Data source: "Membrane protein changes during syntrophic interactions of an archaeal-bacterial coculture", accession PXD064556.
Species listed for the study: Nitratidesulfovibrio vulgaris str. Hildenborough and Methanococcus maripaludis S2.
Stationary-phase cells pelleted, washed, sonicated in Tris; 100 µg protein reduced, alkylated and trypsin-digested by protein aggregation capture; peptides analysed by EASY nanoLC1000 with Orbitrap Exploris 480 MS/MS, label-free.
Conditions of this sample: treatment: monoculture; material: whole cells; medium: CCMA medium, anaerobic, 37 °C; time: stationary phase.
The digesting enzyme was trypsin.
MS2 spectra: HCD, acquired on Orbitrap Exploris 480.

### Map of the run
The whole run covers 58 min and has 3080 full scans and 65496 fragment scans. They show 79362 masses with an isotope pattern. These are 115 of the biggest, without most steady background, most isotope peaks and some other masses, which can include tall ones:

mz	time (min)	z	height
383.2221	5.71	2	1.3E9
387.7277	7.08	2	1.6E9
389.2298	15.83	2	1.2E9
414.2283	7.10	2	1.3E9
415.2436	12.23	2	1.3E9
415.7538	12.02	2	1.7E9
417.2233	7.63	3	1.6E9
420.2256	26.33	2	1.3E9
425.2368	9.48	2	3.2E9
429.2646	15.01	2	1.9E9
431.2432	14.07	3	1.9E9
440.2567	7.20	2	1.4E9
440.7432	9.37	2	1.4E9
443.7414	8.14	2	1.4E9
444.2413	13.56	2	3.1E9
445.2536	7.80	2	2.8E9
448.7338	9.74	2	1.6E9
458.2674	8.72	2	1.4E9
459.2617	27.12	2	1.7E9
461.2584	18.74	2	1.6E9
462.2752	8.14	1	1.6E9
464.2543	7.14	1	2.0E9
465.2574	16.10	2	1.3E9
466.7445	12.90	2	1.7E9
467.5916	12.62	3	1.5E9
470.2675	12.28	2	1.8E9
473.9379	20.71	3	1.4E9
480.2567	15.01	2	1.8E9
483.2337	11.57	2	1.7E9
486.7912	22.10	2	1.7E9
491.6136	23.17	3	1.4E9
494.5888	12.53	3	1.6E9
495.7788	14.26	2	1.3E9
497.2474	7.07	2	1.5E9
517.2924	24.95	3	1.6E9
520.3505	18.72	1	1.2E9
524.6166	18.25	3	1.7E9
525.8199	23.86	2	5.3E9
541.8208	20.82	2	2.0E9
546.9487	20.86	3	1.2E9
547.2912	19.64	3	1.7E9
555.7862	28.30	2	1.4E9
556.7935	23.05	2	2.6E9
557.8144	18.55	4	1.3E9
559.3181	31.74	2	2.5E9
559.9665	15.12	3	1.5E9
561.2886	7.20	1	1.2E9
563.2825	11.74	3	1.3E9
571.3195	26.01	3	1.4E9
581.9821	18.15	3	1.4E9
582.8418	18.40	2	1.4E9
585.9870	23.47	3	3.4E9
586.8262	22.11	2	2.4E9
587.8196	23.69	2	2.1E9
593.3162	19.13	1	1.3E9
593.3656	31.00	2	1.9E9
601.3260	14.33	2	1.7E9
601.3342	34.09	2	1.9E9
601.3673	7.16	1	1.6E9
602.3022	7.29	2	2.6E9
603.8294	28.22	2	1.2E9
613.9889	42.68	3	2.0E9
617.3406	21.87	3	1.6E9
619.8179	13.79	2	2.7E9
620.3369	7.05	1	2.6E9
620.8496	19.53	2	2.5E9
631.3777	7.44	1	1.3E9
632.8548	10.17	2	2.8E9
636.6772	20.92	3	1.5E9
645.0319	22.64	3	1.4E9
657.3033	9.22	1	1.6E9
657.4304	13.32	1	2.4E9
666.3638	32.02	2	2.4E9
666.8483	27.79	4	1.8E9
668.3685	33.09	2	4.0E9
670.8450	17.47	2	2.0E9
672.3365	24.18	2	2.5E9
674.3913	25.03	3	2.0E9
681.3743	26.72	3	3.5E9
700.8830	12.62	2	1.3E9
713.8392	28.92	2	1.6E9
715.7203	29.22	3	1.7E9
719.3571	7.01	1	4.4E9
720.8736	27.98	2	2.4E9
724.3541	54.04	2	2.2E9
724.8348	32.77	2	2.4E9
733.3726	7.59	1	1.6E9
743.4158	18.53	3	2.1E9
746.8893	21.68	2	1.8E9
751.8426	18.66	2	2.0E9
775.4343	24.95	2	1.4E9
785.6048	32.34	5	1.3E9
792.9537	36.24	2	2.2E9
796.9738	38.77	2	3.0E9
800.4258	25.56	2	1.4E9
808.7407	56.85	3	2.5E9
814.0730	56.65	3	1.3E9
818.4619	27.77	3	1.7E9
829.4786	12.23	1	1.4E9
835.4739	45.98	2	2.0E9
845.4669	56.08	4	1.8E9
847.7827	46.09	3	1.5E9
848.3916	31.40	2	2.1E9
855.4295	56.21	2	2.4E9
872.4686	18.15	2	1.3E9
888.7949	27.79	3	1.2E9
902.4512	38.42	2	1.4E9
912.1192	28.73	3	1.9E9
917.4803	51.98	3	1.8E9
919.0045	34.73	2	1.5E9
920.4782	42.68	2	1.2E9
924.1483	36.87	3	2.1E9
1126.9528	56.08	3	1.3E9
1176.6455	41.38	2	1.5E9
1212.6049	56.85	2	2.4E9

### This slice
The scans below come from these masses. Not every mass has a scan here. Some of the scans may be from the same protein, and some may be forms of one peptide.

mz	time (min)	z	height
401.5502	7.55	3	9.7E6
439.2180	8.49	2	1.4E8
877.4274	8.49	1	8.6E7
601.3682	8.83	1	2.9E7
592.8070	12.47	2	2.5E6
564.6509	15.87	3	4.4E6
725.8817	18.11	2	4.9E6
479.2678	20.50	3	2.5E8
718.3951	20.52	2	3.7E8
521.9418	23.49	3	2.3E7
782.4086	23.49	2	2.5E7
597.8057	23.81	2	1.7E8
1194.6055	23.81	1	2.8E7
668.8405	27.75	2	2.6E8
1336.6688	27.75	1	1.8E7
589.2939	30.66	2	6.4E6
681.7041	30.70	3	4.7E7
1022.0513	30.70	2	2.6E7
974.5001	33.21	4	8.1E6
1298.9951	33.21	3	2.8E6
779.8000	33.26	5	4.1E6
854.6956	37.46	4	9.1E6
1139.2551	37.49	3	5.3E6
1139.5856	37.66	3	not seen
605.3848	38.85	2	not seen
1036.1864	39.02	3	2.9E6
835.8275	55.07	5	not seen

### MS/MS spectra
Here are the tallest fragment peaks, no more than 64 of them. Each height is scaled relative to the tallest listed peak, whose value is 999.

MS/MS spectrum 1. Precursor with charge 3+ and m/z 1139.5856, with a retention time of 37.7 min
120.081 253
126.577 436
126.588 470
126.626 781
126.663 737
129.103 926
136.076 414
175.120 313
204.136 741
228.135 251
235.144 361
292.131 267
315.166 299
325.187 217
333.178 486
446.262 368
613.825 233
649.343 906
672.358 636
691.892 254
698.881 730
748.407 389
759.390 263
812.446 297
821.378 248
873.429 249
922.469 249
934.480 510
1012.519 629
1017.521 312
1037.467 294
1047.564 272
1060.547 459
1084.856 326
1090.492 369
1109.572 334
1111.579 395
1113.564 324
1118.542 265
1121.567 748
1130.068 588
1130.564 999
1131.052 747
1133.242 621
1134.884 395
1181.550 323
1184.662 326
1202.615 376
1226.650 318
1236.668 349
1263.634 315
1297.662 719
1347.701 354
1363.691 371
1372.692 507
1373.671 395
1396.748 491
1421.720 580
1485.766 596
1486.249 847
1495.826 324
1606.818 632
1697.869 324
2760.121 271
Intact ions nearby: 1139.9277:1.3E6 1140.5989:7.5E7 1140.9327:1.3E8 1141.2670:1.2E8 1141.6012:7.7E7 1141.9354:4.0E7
Proposed sequence: IGRDGGIEVDVGEPIVVYRETIMGTSPEIEGK picked at isotope +1 (35%)
Ion assignments: 129.103 y1-H2O, 204.136 y2, 1297.662 b13, 672.358 y6, 1606.818 b16, 1012.519 b10, 1133.242 precursor-H2O+++, 1485.766 b28++, 1421.720 y26-H2O++, 1372.692 b26++, 333.178 y3, 136.076 immonium Y, 1111.579 b11, 1373.671 y13-H2O, 1202.615 y22++, 1363.691 b26-H2O++, 446.262 y4, 315.166 y3-H2O, 759.390 y7, 228.135 int(GGI)

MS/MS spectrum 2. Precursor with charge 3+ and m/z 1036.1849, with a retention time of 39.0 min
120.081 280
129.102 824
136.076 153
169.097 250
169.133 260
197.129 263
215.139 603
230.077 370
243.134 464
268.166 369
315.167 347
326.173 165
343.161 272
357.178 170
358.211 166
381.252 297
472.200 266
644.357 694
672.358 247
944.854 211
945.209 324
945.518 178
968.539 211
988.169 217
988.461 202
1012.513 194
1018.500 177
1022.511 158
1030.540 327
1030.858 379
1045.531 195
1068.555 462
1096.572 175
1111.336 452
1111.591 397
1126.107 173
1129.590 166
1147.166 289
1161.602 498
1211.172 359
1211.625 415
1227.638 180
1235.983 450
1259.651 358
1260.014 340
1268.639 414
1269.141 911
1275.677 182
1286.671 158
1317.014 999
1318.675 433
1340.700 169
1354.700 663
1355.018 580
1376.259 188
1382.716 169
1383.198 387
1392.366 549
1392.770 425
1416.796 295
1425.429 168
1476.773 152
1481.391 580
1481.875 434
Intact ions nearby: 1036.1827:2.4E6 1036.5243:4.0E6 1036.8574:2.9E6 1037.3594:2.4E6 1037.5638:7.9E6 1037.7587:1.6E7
Proposed sequence: DGGIEVDVGEPIVVYRETIM(+15.99)GTSPEIEGK picked at isotope +1 (55%) / DGGIEVDVGEP(+15.99)IVVYRETIMGTSPEIEGK picked at isotope +1 (5%)
The fragments leave the site open.
Ion assignments for the leading candidate: 129.102 y1-H2O, 230.077 b3, 315.167 y3-H2O, 343.161 b4, 472.200 b5, 672.358 y6, 1012.513 b19-H2O++, 136.076 immonium Y

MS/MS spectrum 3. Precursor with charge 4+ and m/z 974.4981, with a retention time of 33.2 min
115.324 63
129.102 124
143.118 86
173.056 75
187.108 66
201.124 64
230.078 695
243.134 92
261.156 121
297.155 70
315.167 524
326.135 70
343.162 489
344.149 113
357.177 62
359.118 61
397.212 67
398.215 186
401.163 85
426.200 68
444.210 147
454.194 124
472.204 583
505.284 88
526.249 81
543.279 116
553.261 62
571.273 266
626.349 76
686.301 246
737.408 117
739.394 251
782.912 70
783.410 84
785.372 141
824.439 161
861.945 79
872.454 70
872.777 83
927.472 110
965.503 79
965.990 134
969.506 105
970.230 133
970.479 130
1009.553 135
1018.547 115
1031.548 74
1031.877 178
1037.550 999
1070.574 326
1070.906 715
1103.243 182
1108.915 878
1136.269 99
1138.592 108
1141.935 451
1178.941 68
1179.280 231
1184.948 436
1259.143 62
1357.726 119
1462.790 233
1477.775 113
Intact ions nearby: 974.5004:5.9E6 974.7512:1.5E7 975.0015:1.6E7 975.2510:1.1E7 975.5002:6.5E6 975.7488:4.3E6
Proposed sequence: DGGIEVDVGEPIVVYRETIMGTSPEIEGKSPNKHNK (99%)
Ion assignments: 1037.550 y28+++, 1108.915 y30+++, 1070.906 y29+++ isotope, 230.078 b3, 472.204 b5, 315.167 a4, 343.162 b4, 1141.935 y31+++, 1184.948 y32+++, 1070.574 y29+++, 571.273 b6, 739.394 y13++, 686.301 b7, 1462.790 y26++, 398.215 y3, 824.439 y7, 444.210 a5, 785.372 b8, 1009.553 y9, 970.230 precursor-NH3++++, 970.479 precursor-NH3++++ isotope, 129.102 y1-H2O, 454.194 b5-H2O, 261.156 y2, 1357.726 y24++, 737.408 y6, 543.279 a6, 1018.547 y27+++, 344.149 int(EVD), 1477.775 y13, 927.472 y17++, 1138.592 y10, 243.134 int(IE), 505.284 y9++, 783.410 y14++ isotope, 526.249 int(PEIEG), 861.945 y16++, 626.349 y11++, 173.056 b2, 782.912 y14++, 326.135 int(EVD-H2O), 872.454 y23+++, 397.212 int(GEPI), 357.177 int(GGIE), 553.261 b6-H2O

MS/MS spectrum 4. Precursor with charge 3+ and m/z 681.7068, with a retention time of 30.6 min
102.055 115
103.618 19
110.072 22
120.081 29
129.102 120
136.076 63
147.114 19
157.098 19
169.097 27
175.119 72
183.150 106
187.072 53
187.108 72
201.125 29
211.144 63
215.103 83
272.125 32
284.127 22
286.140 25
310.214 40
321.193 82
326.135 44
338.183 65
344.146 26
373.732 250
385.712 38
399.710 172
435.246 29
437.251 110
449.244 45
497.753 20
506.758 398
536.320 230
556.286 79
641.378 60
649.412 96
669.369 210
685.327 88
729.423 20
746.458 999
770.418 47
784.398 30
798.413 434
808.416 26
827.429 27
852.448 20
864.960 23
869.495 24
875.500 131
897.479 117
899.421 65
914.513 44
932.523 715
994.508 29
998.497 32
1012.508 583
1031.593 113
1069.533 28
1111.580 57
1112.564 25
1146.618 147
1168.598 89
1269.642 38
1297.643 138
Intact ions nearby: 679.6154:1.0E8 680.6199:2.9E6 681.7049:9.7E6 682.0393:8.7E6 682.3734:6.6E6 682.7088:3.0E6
Proposed sequence: IGRDGGIEVDVGEPIVVYR (99%)
Ion assignments: 746.458 y6, 932.523 y8, 1012.508 b10, 798.413 b8, 506.758 b10++, 373.732 y6++, 536.320 y4, 669.369 b7, 399.710 b8++, 1146.618 y10, 1297.643 b13, 875.500 y7, 129.102 int(VG-CO), 897.479 b9, 102.055 immonium E, 1031.593 y9, 437.251 y3, 183.150 int(PI-CO), 1168.598 b12, 215.103 int(VD), 556.286 b6, 187.108 int(VD-CO), 175.119 y1, 338.183 y2, 136.076 immonium Y, 211.144 int(PI), 641.378 a7, 1111.580 b11, 187.072 int(GE), 770.418 a8, 449.244 b9++, 326.135 int(EVD-H2O), 914.513 y8-H2O, 310.214 int(PIV), 1269.642 a13, 272.125 int(DVG), 344.146 int(EVD), 286.140 int(VGE), 284.127 int(GEP), 497.753 b10-H2O++, 157.098 int(VG)

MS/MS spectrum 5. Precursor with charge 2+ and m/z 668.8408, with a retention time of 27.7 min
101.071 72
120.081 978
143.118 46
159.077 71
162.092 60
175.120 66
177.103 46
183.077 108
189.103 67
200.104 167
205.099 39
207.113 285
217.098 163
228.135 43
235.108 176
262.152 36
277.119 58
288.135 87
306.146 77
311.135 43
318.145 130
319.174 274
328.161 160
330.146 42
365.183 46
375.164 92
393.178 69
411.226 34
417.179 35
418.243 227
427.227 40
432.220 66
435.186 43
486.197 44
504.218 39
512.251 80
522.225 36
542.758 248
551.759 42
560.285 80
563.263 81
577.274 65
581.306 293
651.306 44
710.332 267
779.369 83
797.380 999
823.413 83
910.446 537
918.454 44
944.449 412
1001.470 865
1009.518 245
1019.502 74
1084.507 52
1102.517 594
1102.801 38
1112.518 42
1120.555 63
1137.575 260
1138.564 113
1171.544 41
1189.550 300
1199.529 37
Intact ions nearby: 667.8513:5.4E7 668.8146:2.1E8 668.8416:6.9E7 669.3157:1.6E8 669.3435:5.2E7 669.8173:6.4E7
Proposed sequence: AQQVSIFMGAER (99%)
Ion assignments: 120.081 immonium F, 910.446 y8, 710.332 y6, 1137.575 y10, 1009.518 y9, 200.104 b2, 328.161 b3, 183.077 b2-NH3, 823.413 y7, 563.263 y5, 560.285 y10-H2O++, 101.071 immonium Q, 432.220 y4, 175.120 y1, 1120.555 y10-NH3, 311.135 b3-NH3, 427.227 b4
Probable second peptide in the scan: FSTGFESYVGSR, 2+, precursor 668.81. Ions: 235.108 b2, 262.152 y2, 319.174 y3, 393.178 b4, 418.243 y4, 581.306 y5, 797.380 y7, 944.449 y8, 1001.470 y9, 1102.517 y10, 1189.550 y11

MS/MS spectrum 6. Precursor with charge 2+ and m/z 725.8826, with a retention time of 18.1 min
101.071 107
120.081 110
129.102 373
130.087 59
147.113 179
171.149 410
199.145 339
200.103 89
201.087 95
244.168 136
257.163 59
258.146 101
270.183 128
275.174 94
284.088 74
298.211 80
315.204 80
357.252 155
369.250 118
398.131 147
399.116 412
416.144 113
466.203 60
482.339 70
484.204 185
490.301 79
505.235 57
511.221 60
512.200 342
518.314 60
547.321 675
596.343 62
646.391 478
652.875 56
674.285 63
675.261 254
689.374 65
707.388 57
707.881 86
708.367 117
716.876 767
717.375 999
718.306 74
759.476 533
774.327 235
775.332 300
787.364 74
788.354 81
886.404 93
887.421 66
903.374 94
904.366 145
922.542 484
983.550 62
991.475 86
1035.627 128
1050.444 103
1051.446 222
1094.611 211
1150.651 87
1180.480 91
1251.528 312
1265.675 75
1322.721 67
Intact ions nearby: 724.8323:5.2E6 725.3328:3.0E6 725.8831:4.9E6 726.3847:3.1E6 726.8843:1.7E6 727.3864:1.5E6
Proposed sequence: QGDDLYLVGSKQK (99%)
Ion assignments: 717.375 precursor-NH3++, 716.876 precursor-H2O++, 547.321 y5, 759.476 y7, 922.542 y8, 646.391 y6, 399.116 b4-NH3, 129.102 y1-H2O, 512.200 b5-NH3, 675.261 b6-NH3, 147.113 y1, 398.131 b4-H2O, 1035.627 y9, 416.144 b4, 101.071 a1, 258.146 y2-NH3, 275.174 y2, 1150.651 y10, 788.354 b7-NH3, 490.301 y4, 1265.675 y11, 284.088 b3-NH3, 787.364 b7-H2O, 887.421 b8-NH3, 674.285 b6-H2O, 518.314 y9++, 511.221 b5-H2O, 130.087 y1-NH3, 257.163 y2-H2O
Probable second peptide in the scan: VVAEFEGPDNDEK, 2+, precursor 724.83. Ions: 199.145 b2, 270.183 b3, 774.327 y7, 903.374 y8, 1050.444 y9

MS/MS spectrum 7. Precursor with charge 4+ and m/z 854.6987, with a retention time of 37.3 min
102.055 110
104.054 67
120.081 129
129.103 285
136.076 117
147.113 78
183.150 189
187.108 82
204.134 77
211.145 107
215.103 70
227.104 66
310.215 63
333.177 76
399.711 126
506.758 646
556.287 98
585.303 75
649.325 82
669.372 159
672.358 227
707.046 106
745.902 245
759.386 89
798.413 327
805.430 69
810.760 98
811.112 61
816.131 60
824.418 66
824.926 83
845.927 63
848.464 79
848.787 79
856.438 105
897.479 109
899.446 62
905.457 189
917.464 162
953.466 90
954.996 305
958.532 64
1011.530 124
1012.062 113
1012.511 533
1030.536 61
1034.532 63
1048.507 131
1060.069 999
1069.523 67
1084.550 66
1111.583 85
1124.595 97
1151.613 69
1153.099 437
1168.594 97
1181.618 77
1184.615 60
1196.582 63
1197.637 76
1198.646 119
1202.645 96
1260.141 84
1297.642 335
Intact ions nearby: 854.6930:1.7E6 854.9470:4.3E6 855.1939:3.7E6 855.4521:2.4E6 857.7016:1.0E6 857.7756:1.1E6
Relative to scan 4, the neutral mass is about 1372.67 Da heavier. The peaks in common include scan 4's b8, b8++, b9, b10, b10++, b11, b12 and b13. Shifted by that mass, divided by the ion's charge: that scan's y6++ to 1060.069 (y19++ here).
Proposed sequence: IGRDGGIEVDVGEPIVVYRETIMGTSPEIEGK (99%)
Ion assignments: 1060.069 y19++, 506.758 b10++, 1012.511 b10, 1153.099 y21++, 1297.642 b13, 798.413 b8, 954.996 y17++, 129.103 y1-H2O, 672.358 y6, 905.457 y16++, 183.150 int(PI-CO), 917.464 y9, 669.372 b7, 1048.507 y10, 399.711 b8++, 1011.530 y18++, 136.076 immonium Y, 102.055 immonium E, 897.479 b9, 211.145 int(PI), 707.046 y19+++, 556.287 b6, 1124.595 y20++, 1168.594 b12, 1202.645 y22++, 759.386 y7, 1111.583 b11, 1260.141 y23++, 187.108 y2-NH3, 649.325 b13++, 147.113 y1, 204.134 y2, 333.177 y3, 215.103 int(VD), 104.054 immonium M, 227.104 int(EP), 310.215 int(PIV), 899.446 y9-H2O, 1030.536 y29+++, 1184.615 b22++

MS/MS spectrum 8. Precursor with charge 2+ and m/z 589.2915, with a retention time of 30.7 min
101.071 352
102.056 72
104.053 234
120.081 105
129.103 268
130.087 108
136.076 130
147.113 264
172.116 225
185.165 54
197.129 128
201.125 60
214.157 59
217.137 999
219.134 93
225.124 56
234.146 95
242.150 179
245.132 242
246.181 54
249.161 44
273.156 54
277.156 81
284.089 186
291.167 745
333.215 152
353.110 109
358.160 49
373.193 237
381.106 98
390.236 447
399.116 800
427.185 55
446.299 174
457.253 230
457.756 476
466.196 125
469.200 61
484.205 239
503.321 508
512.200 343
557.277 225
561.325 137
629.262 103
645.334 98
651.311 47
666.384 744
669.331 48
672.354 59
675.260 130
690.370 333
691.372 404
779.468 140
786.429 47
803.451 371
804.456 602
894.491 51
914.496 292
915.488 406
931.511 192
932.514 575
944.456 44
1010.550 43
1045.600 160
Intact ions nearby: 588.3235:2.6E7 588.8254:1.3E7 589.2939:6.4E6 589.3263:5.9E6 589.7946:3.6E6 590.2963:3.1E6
Proposed sequence: (-17.03)-QGDDLYLVGSK (99%)
Ion assignments: 399.116 b4, 291.167 y3, 666.384 y6, 503.321 y5, 390.236 y4, 101.071 immonium Q, 512.200 b5, 129.103 y1-H2O, 147.113 y1, 484.205 a5, 284.089 b3, 779.468 y7, 136.076 immonium Y, 675.260 b6, 130.087 y1-NH3, 381.106 b4-H2O, 234.146 y2, 273.156 y3-H2O, 894.491 y8

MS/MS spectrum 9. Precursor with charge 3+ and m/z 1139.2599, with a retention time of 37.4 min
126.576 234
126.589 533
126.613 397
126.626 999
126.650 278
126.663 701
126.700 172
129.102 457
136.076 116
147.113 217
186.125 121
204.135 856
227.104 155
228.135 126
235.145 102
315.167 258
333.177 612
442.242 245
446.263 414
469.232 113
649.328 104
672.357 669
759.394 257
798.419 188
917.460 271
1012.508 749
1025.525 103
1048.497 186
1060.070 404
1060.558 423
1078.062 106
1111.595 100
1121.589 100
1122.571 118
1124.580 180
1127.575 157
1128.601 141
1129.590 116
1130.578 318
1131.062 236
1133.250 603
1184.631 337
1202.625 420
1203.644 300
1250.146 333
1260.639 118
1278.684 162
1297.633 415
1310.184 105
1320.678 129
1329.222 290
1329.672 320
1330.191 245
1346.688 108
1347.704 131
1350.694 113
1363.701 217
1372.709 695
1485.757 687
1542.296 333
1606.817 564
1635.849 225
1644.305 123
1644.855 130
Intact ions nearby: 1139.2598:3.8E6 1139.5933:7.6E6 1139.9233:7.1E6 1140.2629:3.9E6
Same neutral mass as scan 7, at another charge and at about the same time. Shared peaks include scan 7's y3, y6, y7, y9, y10, y19++, y20++ and y22++.
Proposed sequence: IGRDGGIEVDVGEPIVVYRETIMGTSPEIEGK (99%)
Ion assignments: 204.135 y2, 1012.508 b10, 1372.709 b26++, 1485.757 b28++, 672.357 y6, 333.177 y3, 1133.250 precursor-H2O+++, 1606.817 b16, 129.102 y1-H2O, 1202.625 y22++, 1297.633 b13, 446.263 y4, 1060.070 y19++, 1184.631 b22++, 1250.146 b23++, 1542.296 b29++, 917.460 y9, 315.167 y3-H2O, 759.394 y7, 442.242 b4, 1363.701 b26-H2O++, 147.113 y1, 798.419 b8, 1048.497 y10, 1124.580 y20++, 1278.684 b24++, 227.104 int(EP), 1320.678 b25-NH3++, 228.135 int(GGI), 186.125 y2-H2O, 136.076 immonium Y, 469.232 int(PEIE), 649.328 b13++, 1111.595 b11

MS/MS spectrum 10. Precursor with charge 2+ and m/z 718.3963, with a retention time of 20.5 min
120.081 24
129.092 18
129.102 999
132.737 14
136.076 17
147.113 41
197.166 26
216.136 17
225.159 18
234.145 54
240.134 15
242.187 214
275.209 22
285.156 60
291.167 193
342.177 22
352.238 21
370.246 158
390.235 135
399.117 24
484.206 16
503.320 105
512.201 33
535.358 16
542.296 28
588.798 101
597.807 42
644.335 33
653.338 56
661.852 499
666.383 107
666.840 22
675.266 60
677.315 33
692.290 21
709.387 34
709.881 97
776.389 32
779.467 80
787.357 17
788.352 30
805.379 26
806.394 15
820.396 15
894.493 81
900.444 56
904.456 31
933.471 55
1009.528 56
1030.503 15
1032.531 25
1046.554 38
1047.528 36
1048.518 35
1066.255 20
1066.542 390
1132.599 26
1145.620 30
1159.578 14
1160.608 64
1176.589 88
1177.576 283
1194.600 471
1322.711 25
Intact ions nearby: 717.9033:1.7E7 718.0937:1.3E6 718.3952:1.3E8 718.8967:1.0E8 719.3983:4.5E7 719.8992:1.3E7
Relative to scan 8, the neutral mass is about 258.21 Da heavier. Recurring here: scan 8's y1, y2, y3, y4, y5, y6, y7 and y8. Moved by the same mass: scan 8's b3 to 542.296 (b5 here), b6 to 933.471 (b8 here).
Proposed sequence: IKQGDDLYLVGSK (99%)
Ion assignments: 129.102 y1-H2O, 661.852 y12++, 1194.600 y11, 1066.542 y10, 1177.576 y11-NH3, 242.187 b2, 291.167 y3, 370.246 b3, 390.235 y4, 666.383 y6, 503.320 y5, 588.798 y11-H2O++, 709.881 precursor-NH3++, 1176.589 y11-H2O, 894.493 y8, 779.467 y7, 1009.528 y9, 653.338 y12-NH3++, 933.471 b8, 234.145 y2, 597.807 y11++, 147.113 y1, 1046.554 b9, 709.387 precursor-H2O++, 1145.620 b10, 542.296 b5, 352.238 b3-H2O, 225.159 b2-NH3, 136.076 immonium Y, 216.136 y2-H2O

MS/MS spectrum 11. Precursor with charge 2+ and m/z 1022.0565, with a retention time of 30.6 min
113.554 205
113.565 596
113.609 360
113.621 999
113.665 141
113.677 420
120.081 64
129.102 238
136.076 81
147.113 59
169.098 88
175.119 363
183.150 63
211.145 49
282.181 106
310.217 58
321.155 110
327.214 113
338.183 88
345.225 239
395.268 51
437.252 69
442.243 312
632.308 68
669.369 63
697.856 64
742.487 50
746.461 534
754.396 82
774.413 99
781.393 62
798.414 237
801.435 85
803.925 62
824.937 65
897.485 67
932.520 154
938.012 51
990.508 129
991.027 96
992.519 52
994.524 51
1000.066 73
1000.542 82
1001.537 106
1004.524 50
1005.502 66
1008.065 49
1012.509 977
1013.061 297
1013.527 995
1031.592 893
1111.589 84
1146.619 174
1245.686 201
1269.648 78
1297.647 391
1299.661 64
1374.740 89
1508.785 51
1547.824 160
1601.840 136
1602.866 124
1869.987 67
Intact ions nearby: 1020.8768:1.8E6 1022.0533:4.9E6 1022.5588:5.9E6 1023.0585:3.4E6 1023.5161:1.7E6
The same neutral mass as scan 4, in a different charge state and at about the same time. The peaks in common include that scan's b13, y1, y2, y3, y6, y8, y9 and y10.
Proposed sequence: IGRDGGIEVDVGEPIVVYR (99%)
Ion assignments: 1013.527 precursor-NH3++, 1012.509 b10, 1031.592 y9, 746.461 y6, 1297.647 b13, 175.119 y1, 442.243 b4, 798.414 b8, 1245.686 y11, 1146.619 y10, 932.520 y8, 1601.840 y15, 327.214 b3, 321.155 y2-NH3, 1374.740 y12, 338.183 y2, 801.435 y15++, 1111.589 b11, 754.396 b15++, 136.076 immonium Y, 1269.648 a13, 437.252 y3, 897.485 b9, 697.856 b14++, 669.369 b7, 183.150 int(PI-CO), 781.393 b8-NH3, 803.925 b16++, 211.145 int(PI)

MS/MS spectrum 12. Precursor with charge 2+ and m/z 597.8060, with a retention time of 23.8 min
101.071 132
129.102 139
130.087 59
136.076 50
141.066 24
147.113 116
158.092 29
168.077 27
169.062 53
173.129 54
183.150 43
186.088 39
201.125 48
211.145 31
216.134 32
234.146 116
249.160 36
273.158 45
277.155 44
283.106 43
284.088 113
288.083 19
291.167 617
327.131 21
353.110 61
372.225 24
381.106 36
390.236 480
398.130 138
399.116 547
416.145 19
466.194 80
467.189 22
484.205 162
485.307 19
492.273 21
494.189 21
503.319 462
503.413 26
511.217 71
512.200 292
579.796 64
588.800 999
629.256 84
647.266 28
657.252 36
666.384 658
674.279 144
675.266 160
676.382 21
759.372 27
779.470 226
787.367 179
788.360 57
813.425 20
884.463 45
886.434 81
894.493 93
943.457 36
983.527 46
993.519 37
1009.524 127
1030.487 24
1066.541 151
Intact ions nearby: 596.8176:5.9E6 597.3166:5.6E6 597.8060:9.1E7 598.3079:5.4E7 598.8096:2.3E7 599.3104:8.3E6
Compared with scan 8, this peptide measures about 17.03 Da heavier. Recurring here: scan 8's y1, y2, y3, y4, y5, y6, y7 and y8. Moved by the same mass: that scan's b4 to 416.145.
Proposed sequence: QGDDLYLVGSK (99%)
Ion assignments: 588.800 precursor-H2O++, 666.384 y6, 291.167 y3, 399.116 b4-NH3, 390.236 y4, 503.319 y5, 512.200 b5-NH3, 779.470 y7, 787.367 b7-H2O, 675.266 b6-NH3, 1066.541 y10, 674.279 b6-H2O, 129.102 y1-H2O, 398.130 b4-H2O, 101.071 a1, 1009.524 y9, 147.113 y1, 234.146 y2, 284.088 b3-NH3, 894.493 y8, 886.434 b8-H2O, 511.217 b5-H2O, 130.087 y1-NH3, 169.062 b2-NH3, 136.076 immonium Y, 273.158 y3-H2O, 277.155 int(LY), 283.106 b3-H2O, 186.088 b2, 943.457 b9-H2O, 249.160 int(LY-CO), 216.134 y2-H2O, 158.092 a2, 168.077 b2-H2O, 372.225 y4-H2O, 1030.487 b10-H2O, 485.307 y5-H2O, 416.145 b4, 288.083 int(GDD)

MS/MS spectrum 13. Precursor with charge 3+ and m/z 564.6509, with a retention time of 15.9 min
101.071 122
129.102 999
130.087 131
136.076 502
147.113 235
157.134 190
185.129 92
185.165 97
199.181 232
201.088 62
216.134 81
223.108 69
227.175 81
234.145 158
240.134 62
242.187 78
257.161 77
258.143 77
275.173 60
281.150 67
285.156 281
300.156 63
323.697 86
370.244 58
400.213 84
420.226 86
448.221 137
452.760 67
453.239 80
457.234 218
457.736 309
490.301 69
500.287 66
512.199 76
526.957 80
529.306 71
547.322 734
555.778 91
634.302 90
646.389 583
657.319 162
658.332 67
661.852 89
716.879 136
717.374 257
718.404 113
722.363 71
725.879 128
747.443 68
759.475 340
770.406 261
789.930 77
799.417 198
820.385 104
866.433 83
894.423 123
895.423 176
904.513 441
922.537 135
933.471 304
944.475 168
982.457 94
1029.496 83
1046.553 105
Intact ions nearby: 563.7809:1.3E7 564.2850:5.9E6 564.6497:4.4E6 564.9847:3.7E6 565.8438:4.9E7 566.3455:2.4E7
Compared with scan 6, the neutral mass is about 241.18 Da heavier. Shared peaks include that scan's y1, y2, y4, y5, y6, y7 and y8. Moved by the same mass: scan 6's b4 to 657.319 (b6 here).
Proposed sequence: IKQGDDLYLVGSKQK (99%)
Ion assignments: 129.102 y1-H2O, 547.322 y5, 646.389 y6, 136.076 immonium Y, 759.475 y7, 933.471 b8, 770.406 b7, 717.374 y13-NH3++, 147.113 y1, 657.319 b6, 716.879 y13-H2O++, 922.537 y8, 130.087 y1-NH3, 725.879 y13++, 101.071 immonium Q, 1046.553 b9, 661.852 y12++, 323.697 y6++, 216.134 int(SK), 526.957 y14+++, 242.187 b2, 258.143 y2-NH3, 789.930 y14++, 257.161 y2-H2O, 529.306 y5-H2O, 490.301 y4, 275.173 y2, 370.244 b3

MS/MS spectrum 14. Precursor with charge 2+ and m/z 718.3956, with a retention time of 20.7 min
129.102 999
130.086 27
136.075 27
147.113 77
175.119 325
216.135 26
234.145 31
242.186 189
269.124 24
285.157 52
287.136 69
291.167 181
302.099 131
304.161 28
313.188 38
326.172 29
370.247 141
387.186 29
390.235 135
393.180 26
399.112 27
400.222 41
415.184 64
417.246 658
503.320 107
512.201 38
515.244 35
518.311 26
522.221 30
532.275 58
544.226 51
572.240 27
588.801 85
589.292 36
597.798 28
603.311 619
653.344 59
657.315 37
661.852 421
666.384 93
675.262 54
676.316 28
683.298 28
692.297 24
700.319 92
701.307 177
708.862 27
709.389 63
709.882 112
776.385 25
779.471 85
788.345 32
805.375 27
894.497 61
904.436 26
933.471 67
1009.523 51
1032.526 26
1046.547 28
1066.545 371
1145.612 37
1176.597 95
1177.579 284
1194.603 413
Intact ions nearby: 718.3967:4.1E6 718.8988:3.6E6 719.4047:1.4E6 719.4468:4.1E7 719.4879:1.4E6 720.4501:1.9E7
The same precursor as scan 10 and at about the same time. Recurring here: that scan's y5, y6, y7, y8, y9, y10, y11 and y12++.
Proposed sequence: IKQGDDLYLVGSK (99%)
Ion assignments: 129.102 y1-H2O, 661.852 y12++, 1194.603 y11, 1066.545 y10, 1177.579 y11-NH3, 242.186 b2, 291.167 y3, 370.247 b3, 390.235 y4, 709.882 precursor-NH3++, 503.320 y5, 1176.597 y11-H2O, 666.384 y6, 779.471 y7, 588.801 y11-H2O++, 147.113 y1, 933.471 b8, 709.389 precursor-H2O++, 894.497 y8, 653.344 y12-NH3++, 1009.523 y9, 1145.612 b10, 657.315 b6, 589.292 y11-NH3++, 234.145 y2, 1046.547 b9, 136.075 immonium Y, 130.086 y1-NH3, 216.135 y2-H2O

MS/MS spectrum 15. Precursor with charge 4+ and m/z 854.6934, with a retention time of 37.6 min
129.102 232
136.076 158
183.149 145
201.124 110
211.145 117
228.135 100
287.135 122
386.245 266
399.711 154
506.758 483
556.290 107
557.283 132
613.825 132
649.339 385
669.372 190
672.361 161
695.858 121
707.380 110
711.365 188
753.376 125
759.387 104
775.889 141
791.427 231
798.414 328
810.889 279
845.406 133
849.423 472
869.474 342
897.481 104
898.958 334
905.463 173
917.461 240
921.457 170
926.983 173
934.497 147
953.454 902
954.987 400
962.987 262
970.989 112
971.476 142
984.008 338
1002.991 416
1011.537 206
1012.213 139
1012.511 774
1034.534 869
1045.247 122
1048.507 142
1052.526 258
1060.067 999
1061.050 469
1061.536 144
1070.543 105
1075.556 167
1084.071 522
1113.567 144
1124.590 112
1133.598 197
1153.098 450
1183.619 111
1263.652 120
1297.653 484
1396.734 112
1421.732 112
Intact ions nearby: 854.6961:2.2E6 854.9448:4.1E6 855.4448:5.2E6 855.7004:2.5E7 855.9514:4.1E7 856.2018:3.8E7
The same neutral mass as scan 9, in a different charge state and at about the same time. Recurring here: scan 9's b10, b13, y6, y7, y9, y10, y19++ and y20++.
Proposed sequence: IGRDGGIEVDVGEPIVVYRETIMGTSPEIEGK (90%)
Ion assignments: 1060.067 y19++, 1012.511 b10, 1297.653 b13, 506.758 b10++, 1153.098 y21++, 954.987 y17++, 798.414 b8, 917.461 y9, 129.102 y1-H2O, 1011.537 y18++, 669.372 b7, 905.463 y16++, 672.361 y6, 136.076 immonium Y, 399.711 b8++, 1048.507 y10, 1124.590 y20++, 1421.732 y26-H2O++, 556.290 b6, 897.481 b9, 759.387 y7, 228.135 int(GGI)

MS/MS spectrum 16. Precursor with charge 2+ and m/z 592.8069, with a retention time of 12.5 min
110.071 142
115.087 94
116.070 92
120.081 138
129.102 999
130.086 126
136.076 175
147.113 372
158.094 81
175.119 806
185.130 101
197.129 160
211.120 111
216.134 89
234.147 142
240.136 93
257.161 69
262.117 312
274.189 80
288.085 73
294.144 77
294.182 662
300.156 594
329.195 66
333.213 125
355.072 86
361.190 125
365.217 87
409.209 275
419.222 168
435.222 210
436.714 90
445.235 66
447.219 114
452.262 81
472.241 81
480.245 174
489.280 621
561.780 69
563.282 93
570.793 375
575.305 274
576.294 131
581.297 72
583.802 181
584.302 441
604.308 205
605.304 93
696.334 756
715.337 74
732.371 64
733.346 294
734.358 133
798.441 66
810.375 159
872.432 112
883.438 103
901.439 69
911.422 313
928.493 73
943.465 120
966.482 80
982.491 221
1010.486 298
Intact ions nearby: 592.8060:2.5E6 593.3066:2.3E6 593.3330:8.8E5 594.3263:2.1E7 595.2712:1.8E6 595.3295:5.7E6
Proposed sequence: (-17.03)-QIAREDNTVR (99%)
Ion assignments: 175.119 y1, 696.334 b6, 489.280 y4, 584.302 precursor-NH3++, 911.422 b8, 1010.486 b9, 733.346 y6, 982.491 a9, 604.308 y5, 583.802 precursor-H2O++, 197.129 a2, 810.375 b7, 943.465 y8-NH3, 872.432 y7-NH3, 185.130 int(IA), 436.714 y7-NH3++, 472.241 y8-NH3++, 158.094 y1-NH3, 452.262 b4, 274.189 y2, 294.144 y5-NH3++, 715.337 y6-H2O, 581.297 b5, 257.161 y2-NH3, 445.235 y7++

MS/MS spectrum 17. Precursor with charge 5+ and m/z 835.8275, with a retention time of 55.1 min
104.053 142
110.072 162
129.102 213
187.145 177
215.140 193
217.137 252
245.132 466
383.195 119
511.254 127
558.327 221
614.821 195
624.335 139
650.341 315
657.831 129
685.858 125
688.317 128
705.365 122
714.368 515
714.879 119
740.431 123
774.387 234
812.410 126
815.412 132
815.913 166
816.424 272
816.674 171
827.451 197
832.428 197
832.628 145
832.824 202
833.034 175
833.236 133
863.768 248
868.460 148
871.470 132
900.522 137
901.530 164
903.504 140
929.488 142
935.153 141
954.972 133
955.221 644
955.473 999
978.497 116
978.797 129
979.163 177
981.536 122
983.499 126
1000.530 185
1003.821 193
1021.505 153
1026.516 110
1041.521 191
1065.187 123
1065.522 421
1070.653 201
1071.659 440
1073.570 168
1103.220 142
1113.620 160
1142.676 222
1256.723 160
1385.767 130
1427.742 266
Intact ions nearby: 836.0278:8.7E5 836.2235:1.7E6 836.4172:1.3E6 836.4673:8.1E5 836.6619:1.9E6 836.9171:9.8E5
Proposed sequence: QIAREDNTVRVEINEETGEHLISGMGELHIEVITNTK (60%)
Ion assignments: 774.387 b20+++, 558.327 y5-H2O, 129.102 y1-H2O, 832.824 precursor-NH3^5 2nd isotope, 832.428 precursor-NH3^5, 110.072 immonium H, 832.628 precursor-NH3^5 isotope, 104.053 immonium M, 871.470 y16++
Probable second peptide in the scan: AASTEEVKLALDAAGLL, 2+, precursor 836.46. Ions: 688.317 b7, 929.488 b9, 1000.530 b10, 1113.620 b11, 1427.742 b15

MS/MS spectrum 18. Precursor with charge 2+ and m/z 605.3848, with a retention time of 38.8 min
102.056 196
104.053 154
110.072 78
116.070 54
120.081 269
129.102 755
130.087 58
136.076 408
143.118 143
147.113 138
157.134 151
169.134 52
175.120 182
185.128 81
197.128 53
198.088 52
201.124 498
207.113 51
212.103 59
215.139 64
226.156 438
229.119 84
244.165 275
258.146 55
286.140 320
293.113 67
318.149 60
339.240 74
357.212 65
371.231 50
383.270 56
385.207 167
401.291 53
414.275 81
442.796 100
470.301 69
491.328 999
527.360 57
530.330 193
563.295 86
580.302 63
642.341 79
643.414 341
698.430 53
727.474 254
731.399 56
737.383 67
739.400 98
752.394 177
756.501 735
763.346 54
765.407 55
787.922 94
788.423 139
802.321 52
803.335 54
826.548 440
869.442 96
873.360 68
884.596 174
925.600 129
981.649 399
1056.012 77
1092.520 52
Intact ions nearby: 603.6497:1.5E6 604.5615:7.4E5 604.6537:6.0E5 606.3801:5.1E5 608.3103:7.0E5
Proposed sequence: DLPKLIEILR (99%)
Ion assignments: 491.328 y8++, 756.501 y6, 201.124 a2, 981.649 y8, 643.414 y5, 102.056 immonium E, 530.330 y4, 175.120 y1, 884.596 y7, 229.119 b2, 339.240 int(LPK), 401.291 y3

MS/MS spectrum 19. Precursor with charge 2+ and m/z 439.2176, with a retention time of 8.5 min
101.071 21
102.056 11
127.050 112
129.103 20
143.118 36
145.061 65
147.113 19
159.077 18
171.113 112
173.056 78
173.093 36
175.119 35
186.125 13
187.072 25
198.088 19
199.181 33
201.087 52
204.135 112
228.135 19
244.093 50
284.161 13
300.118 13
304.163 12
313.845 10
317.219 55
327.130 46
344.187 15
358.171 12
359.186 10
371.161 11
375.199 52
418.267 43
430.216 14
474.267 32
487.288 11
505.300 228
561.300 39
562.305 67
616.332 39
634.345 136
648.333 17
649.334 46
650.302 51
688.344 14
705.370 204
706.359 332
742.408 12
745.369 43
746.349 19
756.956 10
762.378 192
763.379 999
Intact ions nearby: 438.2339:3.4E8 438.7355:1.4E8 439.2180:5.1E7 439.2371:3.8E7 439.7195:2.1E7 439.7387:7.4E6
Proposed sequence: GDAESTIGK (99%)
Ion assignments: 505.300 y5, 634.345 y6, 204.135 y2, 173.056 b2, 145.061 a2, 317.219 y3, 244.093 b3, 418.267 y4, 616.332 y6-H2O, 129.103 y1-H2O, 147.113 y1, 344.187 y7-H2O++, 430.216 precursor-H2O++, 186.125 y2-H2O, 102.056 immonium E, 487.288 y5-H2O
Probable second peptide in the scan: IGGSSVAER, 2+, precursor 438.23. Ions: 171.113 b2, 175.119 y1, 228.135 b3, 304.163 y2, 375.199 y3, 474.267 y4, 561.300 y5, 648.333 y6, 762.378 y8

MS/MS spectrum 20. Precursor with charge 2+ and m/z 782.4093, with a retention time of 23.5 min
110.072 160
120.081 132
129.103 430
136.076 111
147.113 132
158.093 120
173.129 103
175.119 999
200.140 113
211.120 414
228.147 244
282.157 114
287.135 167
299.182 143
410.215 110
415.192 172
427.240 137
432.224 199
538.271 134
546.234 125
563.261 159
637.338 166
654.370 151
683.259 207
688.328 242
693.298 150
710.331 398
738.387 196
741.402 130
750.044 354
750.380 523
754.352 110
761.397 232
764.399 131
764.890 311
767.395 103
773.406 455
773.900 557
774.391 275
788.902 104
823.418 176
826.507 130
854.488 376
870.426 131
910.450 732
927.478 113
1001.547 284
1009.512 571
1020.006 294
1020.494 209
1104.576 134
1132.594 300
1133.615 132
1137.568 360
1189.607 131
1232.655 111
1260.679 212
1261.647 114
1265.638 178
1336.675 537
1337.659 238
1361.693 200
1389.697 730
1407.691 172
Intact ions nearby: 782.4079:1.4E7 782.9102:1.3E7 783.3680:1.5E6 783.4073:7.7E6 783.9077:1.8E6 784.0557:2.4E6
Compared with scan 5, the neutral mass is about 227.14 Da heavier. Recurring here: scan 5's y1, y4, y5, y6, y7, y8, y9 and y10. Moved by the same mass: that scan's b2 to 427.240 (b4 here), b4 to 654.370 (b6 here).
Proposed sequence: ARAQQVSIFMGAER (99%)
Ion assignments: 175.119 y1, 910.450 y8, 1389.697 b13, 1009.512 y9, 773.900 precursor-NH3++, 1336.675 y12, 773.406 precursor-H2O++, 211.120 b2-NH3, 710.331 y6, 854.488 b8, 1137.568 y10, 1132.594 b10, 1001.547 b9, 228.147 b2, 1361.693 a13, 432.224 y4, 738.387 y13-NH3++, 1265.638 y11, 823.418 y7, 415.192 y4-NH3, 287.135 y2-NH3, 637.338 b6-NH3, 563.261 y5, 654.370 b6, 693.298 y6-NH3, 299.182 b3, 427.240 b4, 538.271 b5-NH3, 120.081 immonium F, 1189.607 b11, 741.402 b7, 546.234 y5-NH3, 158.093 y1-NH3, 282.157 b3-NH3, 410.215 b4-NH3

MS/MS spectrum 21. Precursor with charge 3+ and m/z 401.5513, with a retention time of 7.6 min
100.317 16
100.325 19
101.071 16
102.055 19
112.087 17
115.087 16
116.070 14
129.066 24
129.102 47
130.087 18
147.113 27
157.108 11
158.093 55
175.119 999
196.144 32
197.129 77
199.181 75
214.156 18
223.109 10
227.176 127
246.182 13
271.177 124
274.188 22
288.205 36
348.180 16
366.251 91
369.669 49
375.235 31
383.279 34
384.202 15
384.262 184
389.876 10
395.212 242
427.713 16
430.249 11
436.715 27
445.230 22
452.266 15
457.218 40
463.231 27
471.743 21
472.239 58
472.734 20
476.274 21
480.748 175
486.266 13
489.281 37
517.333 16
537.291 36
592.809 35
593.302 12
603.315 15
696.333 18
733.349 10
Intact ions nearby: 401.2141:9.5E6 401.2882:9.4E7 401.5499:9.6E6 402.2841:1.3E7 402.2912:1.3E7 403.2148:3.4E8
Proposed sequence: QIAREDNTVR picked at isotope +1 (99%)
Ion assignments: 175.119 y1, 395.212 precursor-H2O+++, 480.748 y8++, 472.239 y8-NH3++, 158.093 y1-NH3, 489.281 y4, 537.291 y9++, 375.235 y3, 436.715 y7-NH3++, 274.188 y2, 445.230 y7++, 471.743 y8-H2O++, 102.055 immonium E, 214.156 a2, 696.333 b6-NH3, 112.087 immonium R-NH3, 101.071 a1, 348.180 b6-H2O++, 452.266 b4-NH3, 157.108 y1-H2O, 733.349 y6

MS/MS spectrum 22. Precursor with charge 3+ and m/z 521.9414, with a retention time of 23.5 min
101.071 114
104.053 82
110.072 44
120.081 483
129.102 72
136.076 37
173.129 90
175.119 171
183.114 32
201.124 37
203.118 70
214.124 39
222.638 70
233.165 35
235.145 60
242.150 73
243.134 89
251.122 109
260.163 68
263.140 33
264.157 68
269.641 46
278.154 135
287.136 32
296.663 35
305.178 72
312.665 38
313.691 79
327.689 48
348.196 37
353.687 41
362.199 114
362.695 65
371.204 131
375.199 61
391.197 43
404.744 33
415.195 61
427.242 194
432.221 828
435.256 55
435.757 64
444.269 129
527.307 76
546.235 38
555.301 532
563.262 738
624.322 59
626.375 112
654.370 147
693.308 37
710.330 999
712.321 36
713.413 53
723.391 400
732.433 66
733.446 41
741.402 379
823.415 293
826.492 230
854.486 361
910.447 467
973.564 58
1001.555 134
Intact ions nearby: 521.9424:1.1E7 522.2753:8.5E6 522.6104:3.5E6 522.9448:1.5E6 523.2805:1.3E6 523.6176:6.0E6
Same neutral mass as scan 20, in a different charge state and at about the same time. Recurring here: scan 20's b8, b9, y1, y4, y5, y6, y7 and y8.
Proposed sequence: ARAQQVSIFMGAER (99%)
Ion assignments: 710.330 y6, 432.221 y4, 563.262 y5, 555.301 b5, 120.081 immonium F, 910.447 y8, 723.391 b7-H2O, 741.402 b7, 854.486 b8, 823.415 y7, 826.492 a8, 427.242 b4, 175.119 y1, 654.370 b6, 278.154 b5++, 1001.555 b9, 371.204 b7++, 101.071 immonium Q, 362.199 b7-H2O++, 626.375 a6, 173.129 int(SI-CO), 104.053 immonium M, 527.307 a5, 362.695 b7-NH3++, 415.195 y4-NH3, 375.199 y3, 973.564 a9, 327.689 b6++, 269.641 b5-NH3++, 214.124 b4++, 546.235 y5-NH3, 201.124 int(SI), 693.308 y6-NH3, 183.114 int(SI-H2O), 287.136 y2-NH3

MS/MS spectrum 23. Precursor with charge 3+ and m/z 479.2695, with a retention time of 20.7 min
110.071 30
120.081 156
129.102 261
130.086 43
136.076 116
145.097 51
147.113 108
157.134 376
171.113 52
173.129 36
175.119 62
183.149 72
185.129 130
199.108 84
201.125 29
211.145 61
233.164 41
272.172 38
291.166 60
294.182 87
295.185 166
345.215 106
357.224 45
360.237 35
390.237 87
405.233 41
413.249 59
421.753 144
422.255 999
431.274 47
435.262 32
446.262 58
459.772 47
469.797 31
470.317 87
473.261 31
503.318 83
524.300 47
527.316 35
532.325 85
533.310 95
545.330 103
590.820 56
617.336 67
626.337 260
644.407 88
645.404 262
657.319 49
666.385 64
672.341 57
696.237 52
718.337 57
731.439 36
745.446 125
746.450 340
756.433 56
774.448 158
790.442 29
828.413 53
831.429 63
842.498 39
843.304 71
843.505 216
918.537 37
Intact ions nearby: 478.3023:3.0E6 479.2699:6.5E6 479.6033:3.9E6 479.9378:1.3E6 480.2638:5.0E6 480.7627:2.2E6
Same neutral mass as scan 10, at another charge and at about the same time. Shared peaks include scan 10's y1, y3, y4, y5 and y6.
Proposed sequence: IKQGDDLYLVGSK (90%)
Ion assignments: 129.102 y1-H2O, 136.076 immonium Y, 147.113 y1, 390.237 y4, 503.318 y5, 666.385 y6, 291.166 y3, 657.319 b6, 130.086 y1-NH3, 473.261 precursor-H2O+++

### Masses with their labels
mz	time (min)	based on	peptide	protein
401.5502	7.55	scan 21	QIAREDNTVR picked at isotope +1	fusA
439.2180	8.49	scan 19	GDAESTIGK	fusA
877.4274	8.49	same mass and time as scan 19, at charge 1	GDAESTIGK	fusA
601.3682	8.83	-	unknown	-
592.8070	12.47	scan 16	(-17.03)-QIAREDNTVR	fusA
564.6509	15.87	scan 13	IKQGDDLYLVGSKQK	fusA
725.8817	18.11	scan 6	QGDDLYLVGSKQK	fusA
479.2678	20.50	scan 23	IKQGDDLYLVGSK	fusA
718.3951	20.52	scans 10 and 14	IKQGDDLYLVGSK	fusA
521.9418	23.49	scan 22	ARAQQVSIFMGAER	fusA
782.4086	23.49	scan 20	ARAQQVSIFMGAER	fusA
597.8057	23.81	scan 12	QGDDLYLVGSK	fusA
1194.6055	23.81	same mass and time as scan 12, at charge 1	QGDDLYLVGSK	fusA
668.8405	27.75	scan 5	AQQVSIFMGAER	fusA
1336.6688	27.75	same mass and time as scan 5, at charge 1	AQQVSIFMGAER	fusA
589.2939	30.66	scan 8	(-17.03)-QGDDLYLVGSK	fusA
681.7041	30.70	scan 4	IGRDGGIEVDVGEPIVVYR	fusA
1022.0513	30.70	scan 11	IGRDGGIEVDVGEPIVVYR	fusA
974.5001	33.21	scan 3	DGGIEVDVGEPIVVYRETIMGTSPEIEGKSPNKHNK	fusA
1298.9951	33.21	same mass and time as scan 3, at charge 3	DGGIEVDVGEPIVVYRETIMGTSPEIEGKSPNKHNK	fusA
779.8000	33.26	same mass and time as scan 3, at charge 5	DGGIEVDVGEPIVVYRETIMGTSPEIEGKSPNKHNK	fusA
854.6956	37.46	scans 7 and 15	IGRDGGIEVDVGEPIVVYRETIMGTSPEIEGK	fusA
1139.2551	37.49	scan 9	IGRDGGIEVDVGEPIVVYRETIMGTSPEIEGK	fusA
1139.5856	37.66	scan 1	IGRDGGIEVDVGEPIVVYRETIMGTSPEIEGK picked at isotope +1 (only a guess)	fusA, if the peptide is right
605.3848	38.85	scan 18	DLPKLIEILR	fusA
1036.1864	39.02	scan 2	DGGIEVDVGEPIVVYRETIM(+15.99)GTSPEIEGK picked at isotope +1 (uncertain)	fusA, if the peptide is right
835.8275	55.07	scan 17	QIAREDNTVRVEINEETGEHLISGMGELHIEVITNTK (uncertain)	fusA, if the peptide is right

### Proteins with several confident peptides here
- Scans 3, 4, 5, 6, 7, 8, 9, 10, 11, 12, 13, 14, 15, 16, 18, 19, 20, 21, 22 and 23: 12 peptides of Elongation factor 2 (fusA, Q6LXI2). These scans cover residues 273-281, 318-346, 405-424 and 452-490 of its 727 residues. Scans 1, 2 and 17 may belong here too.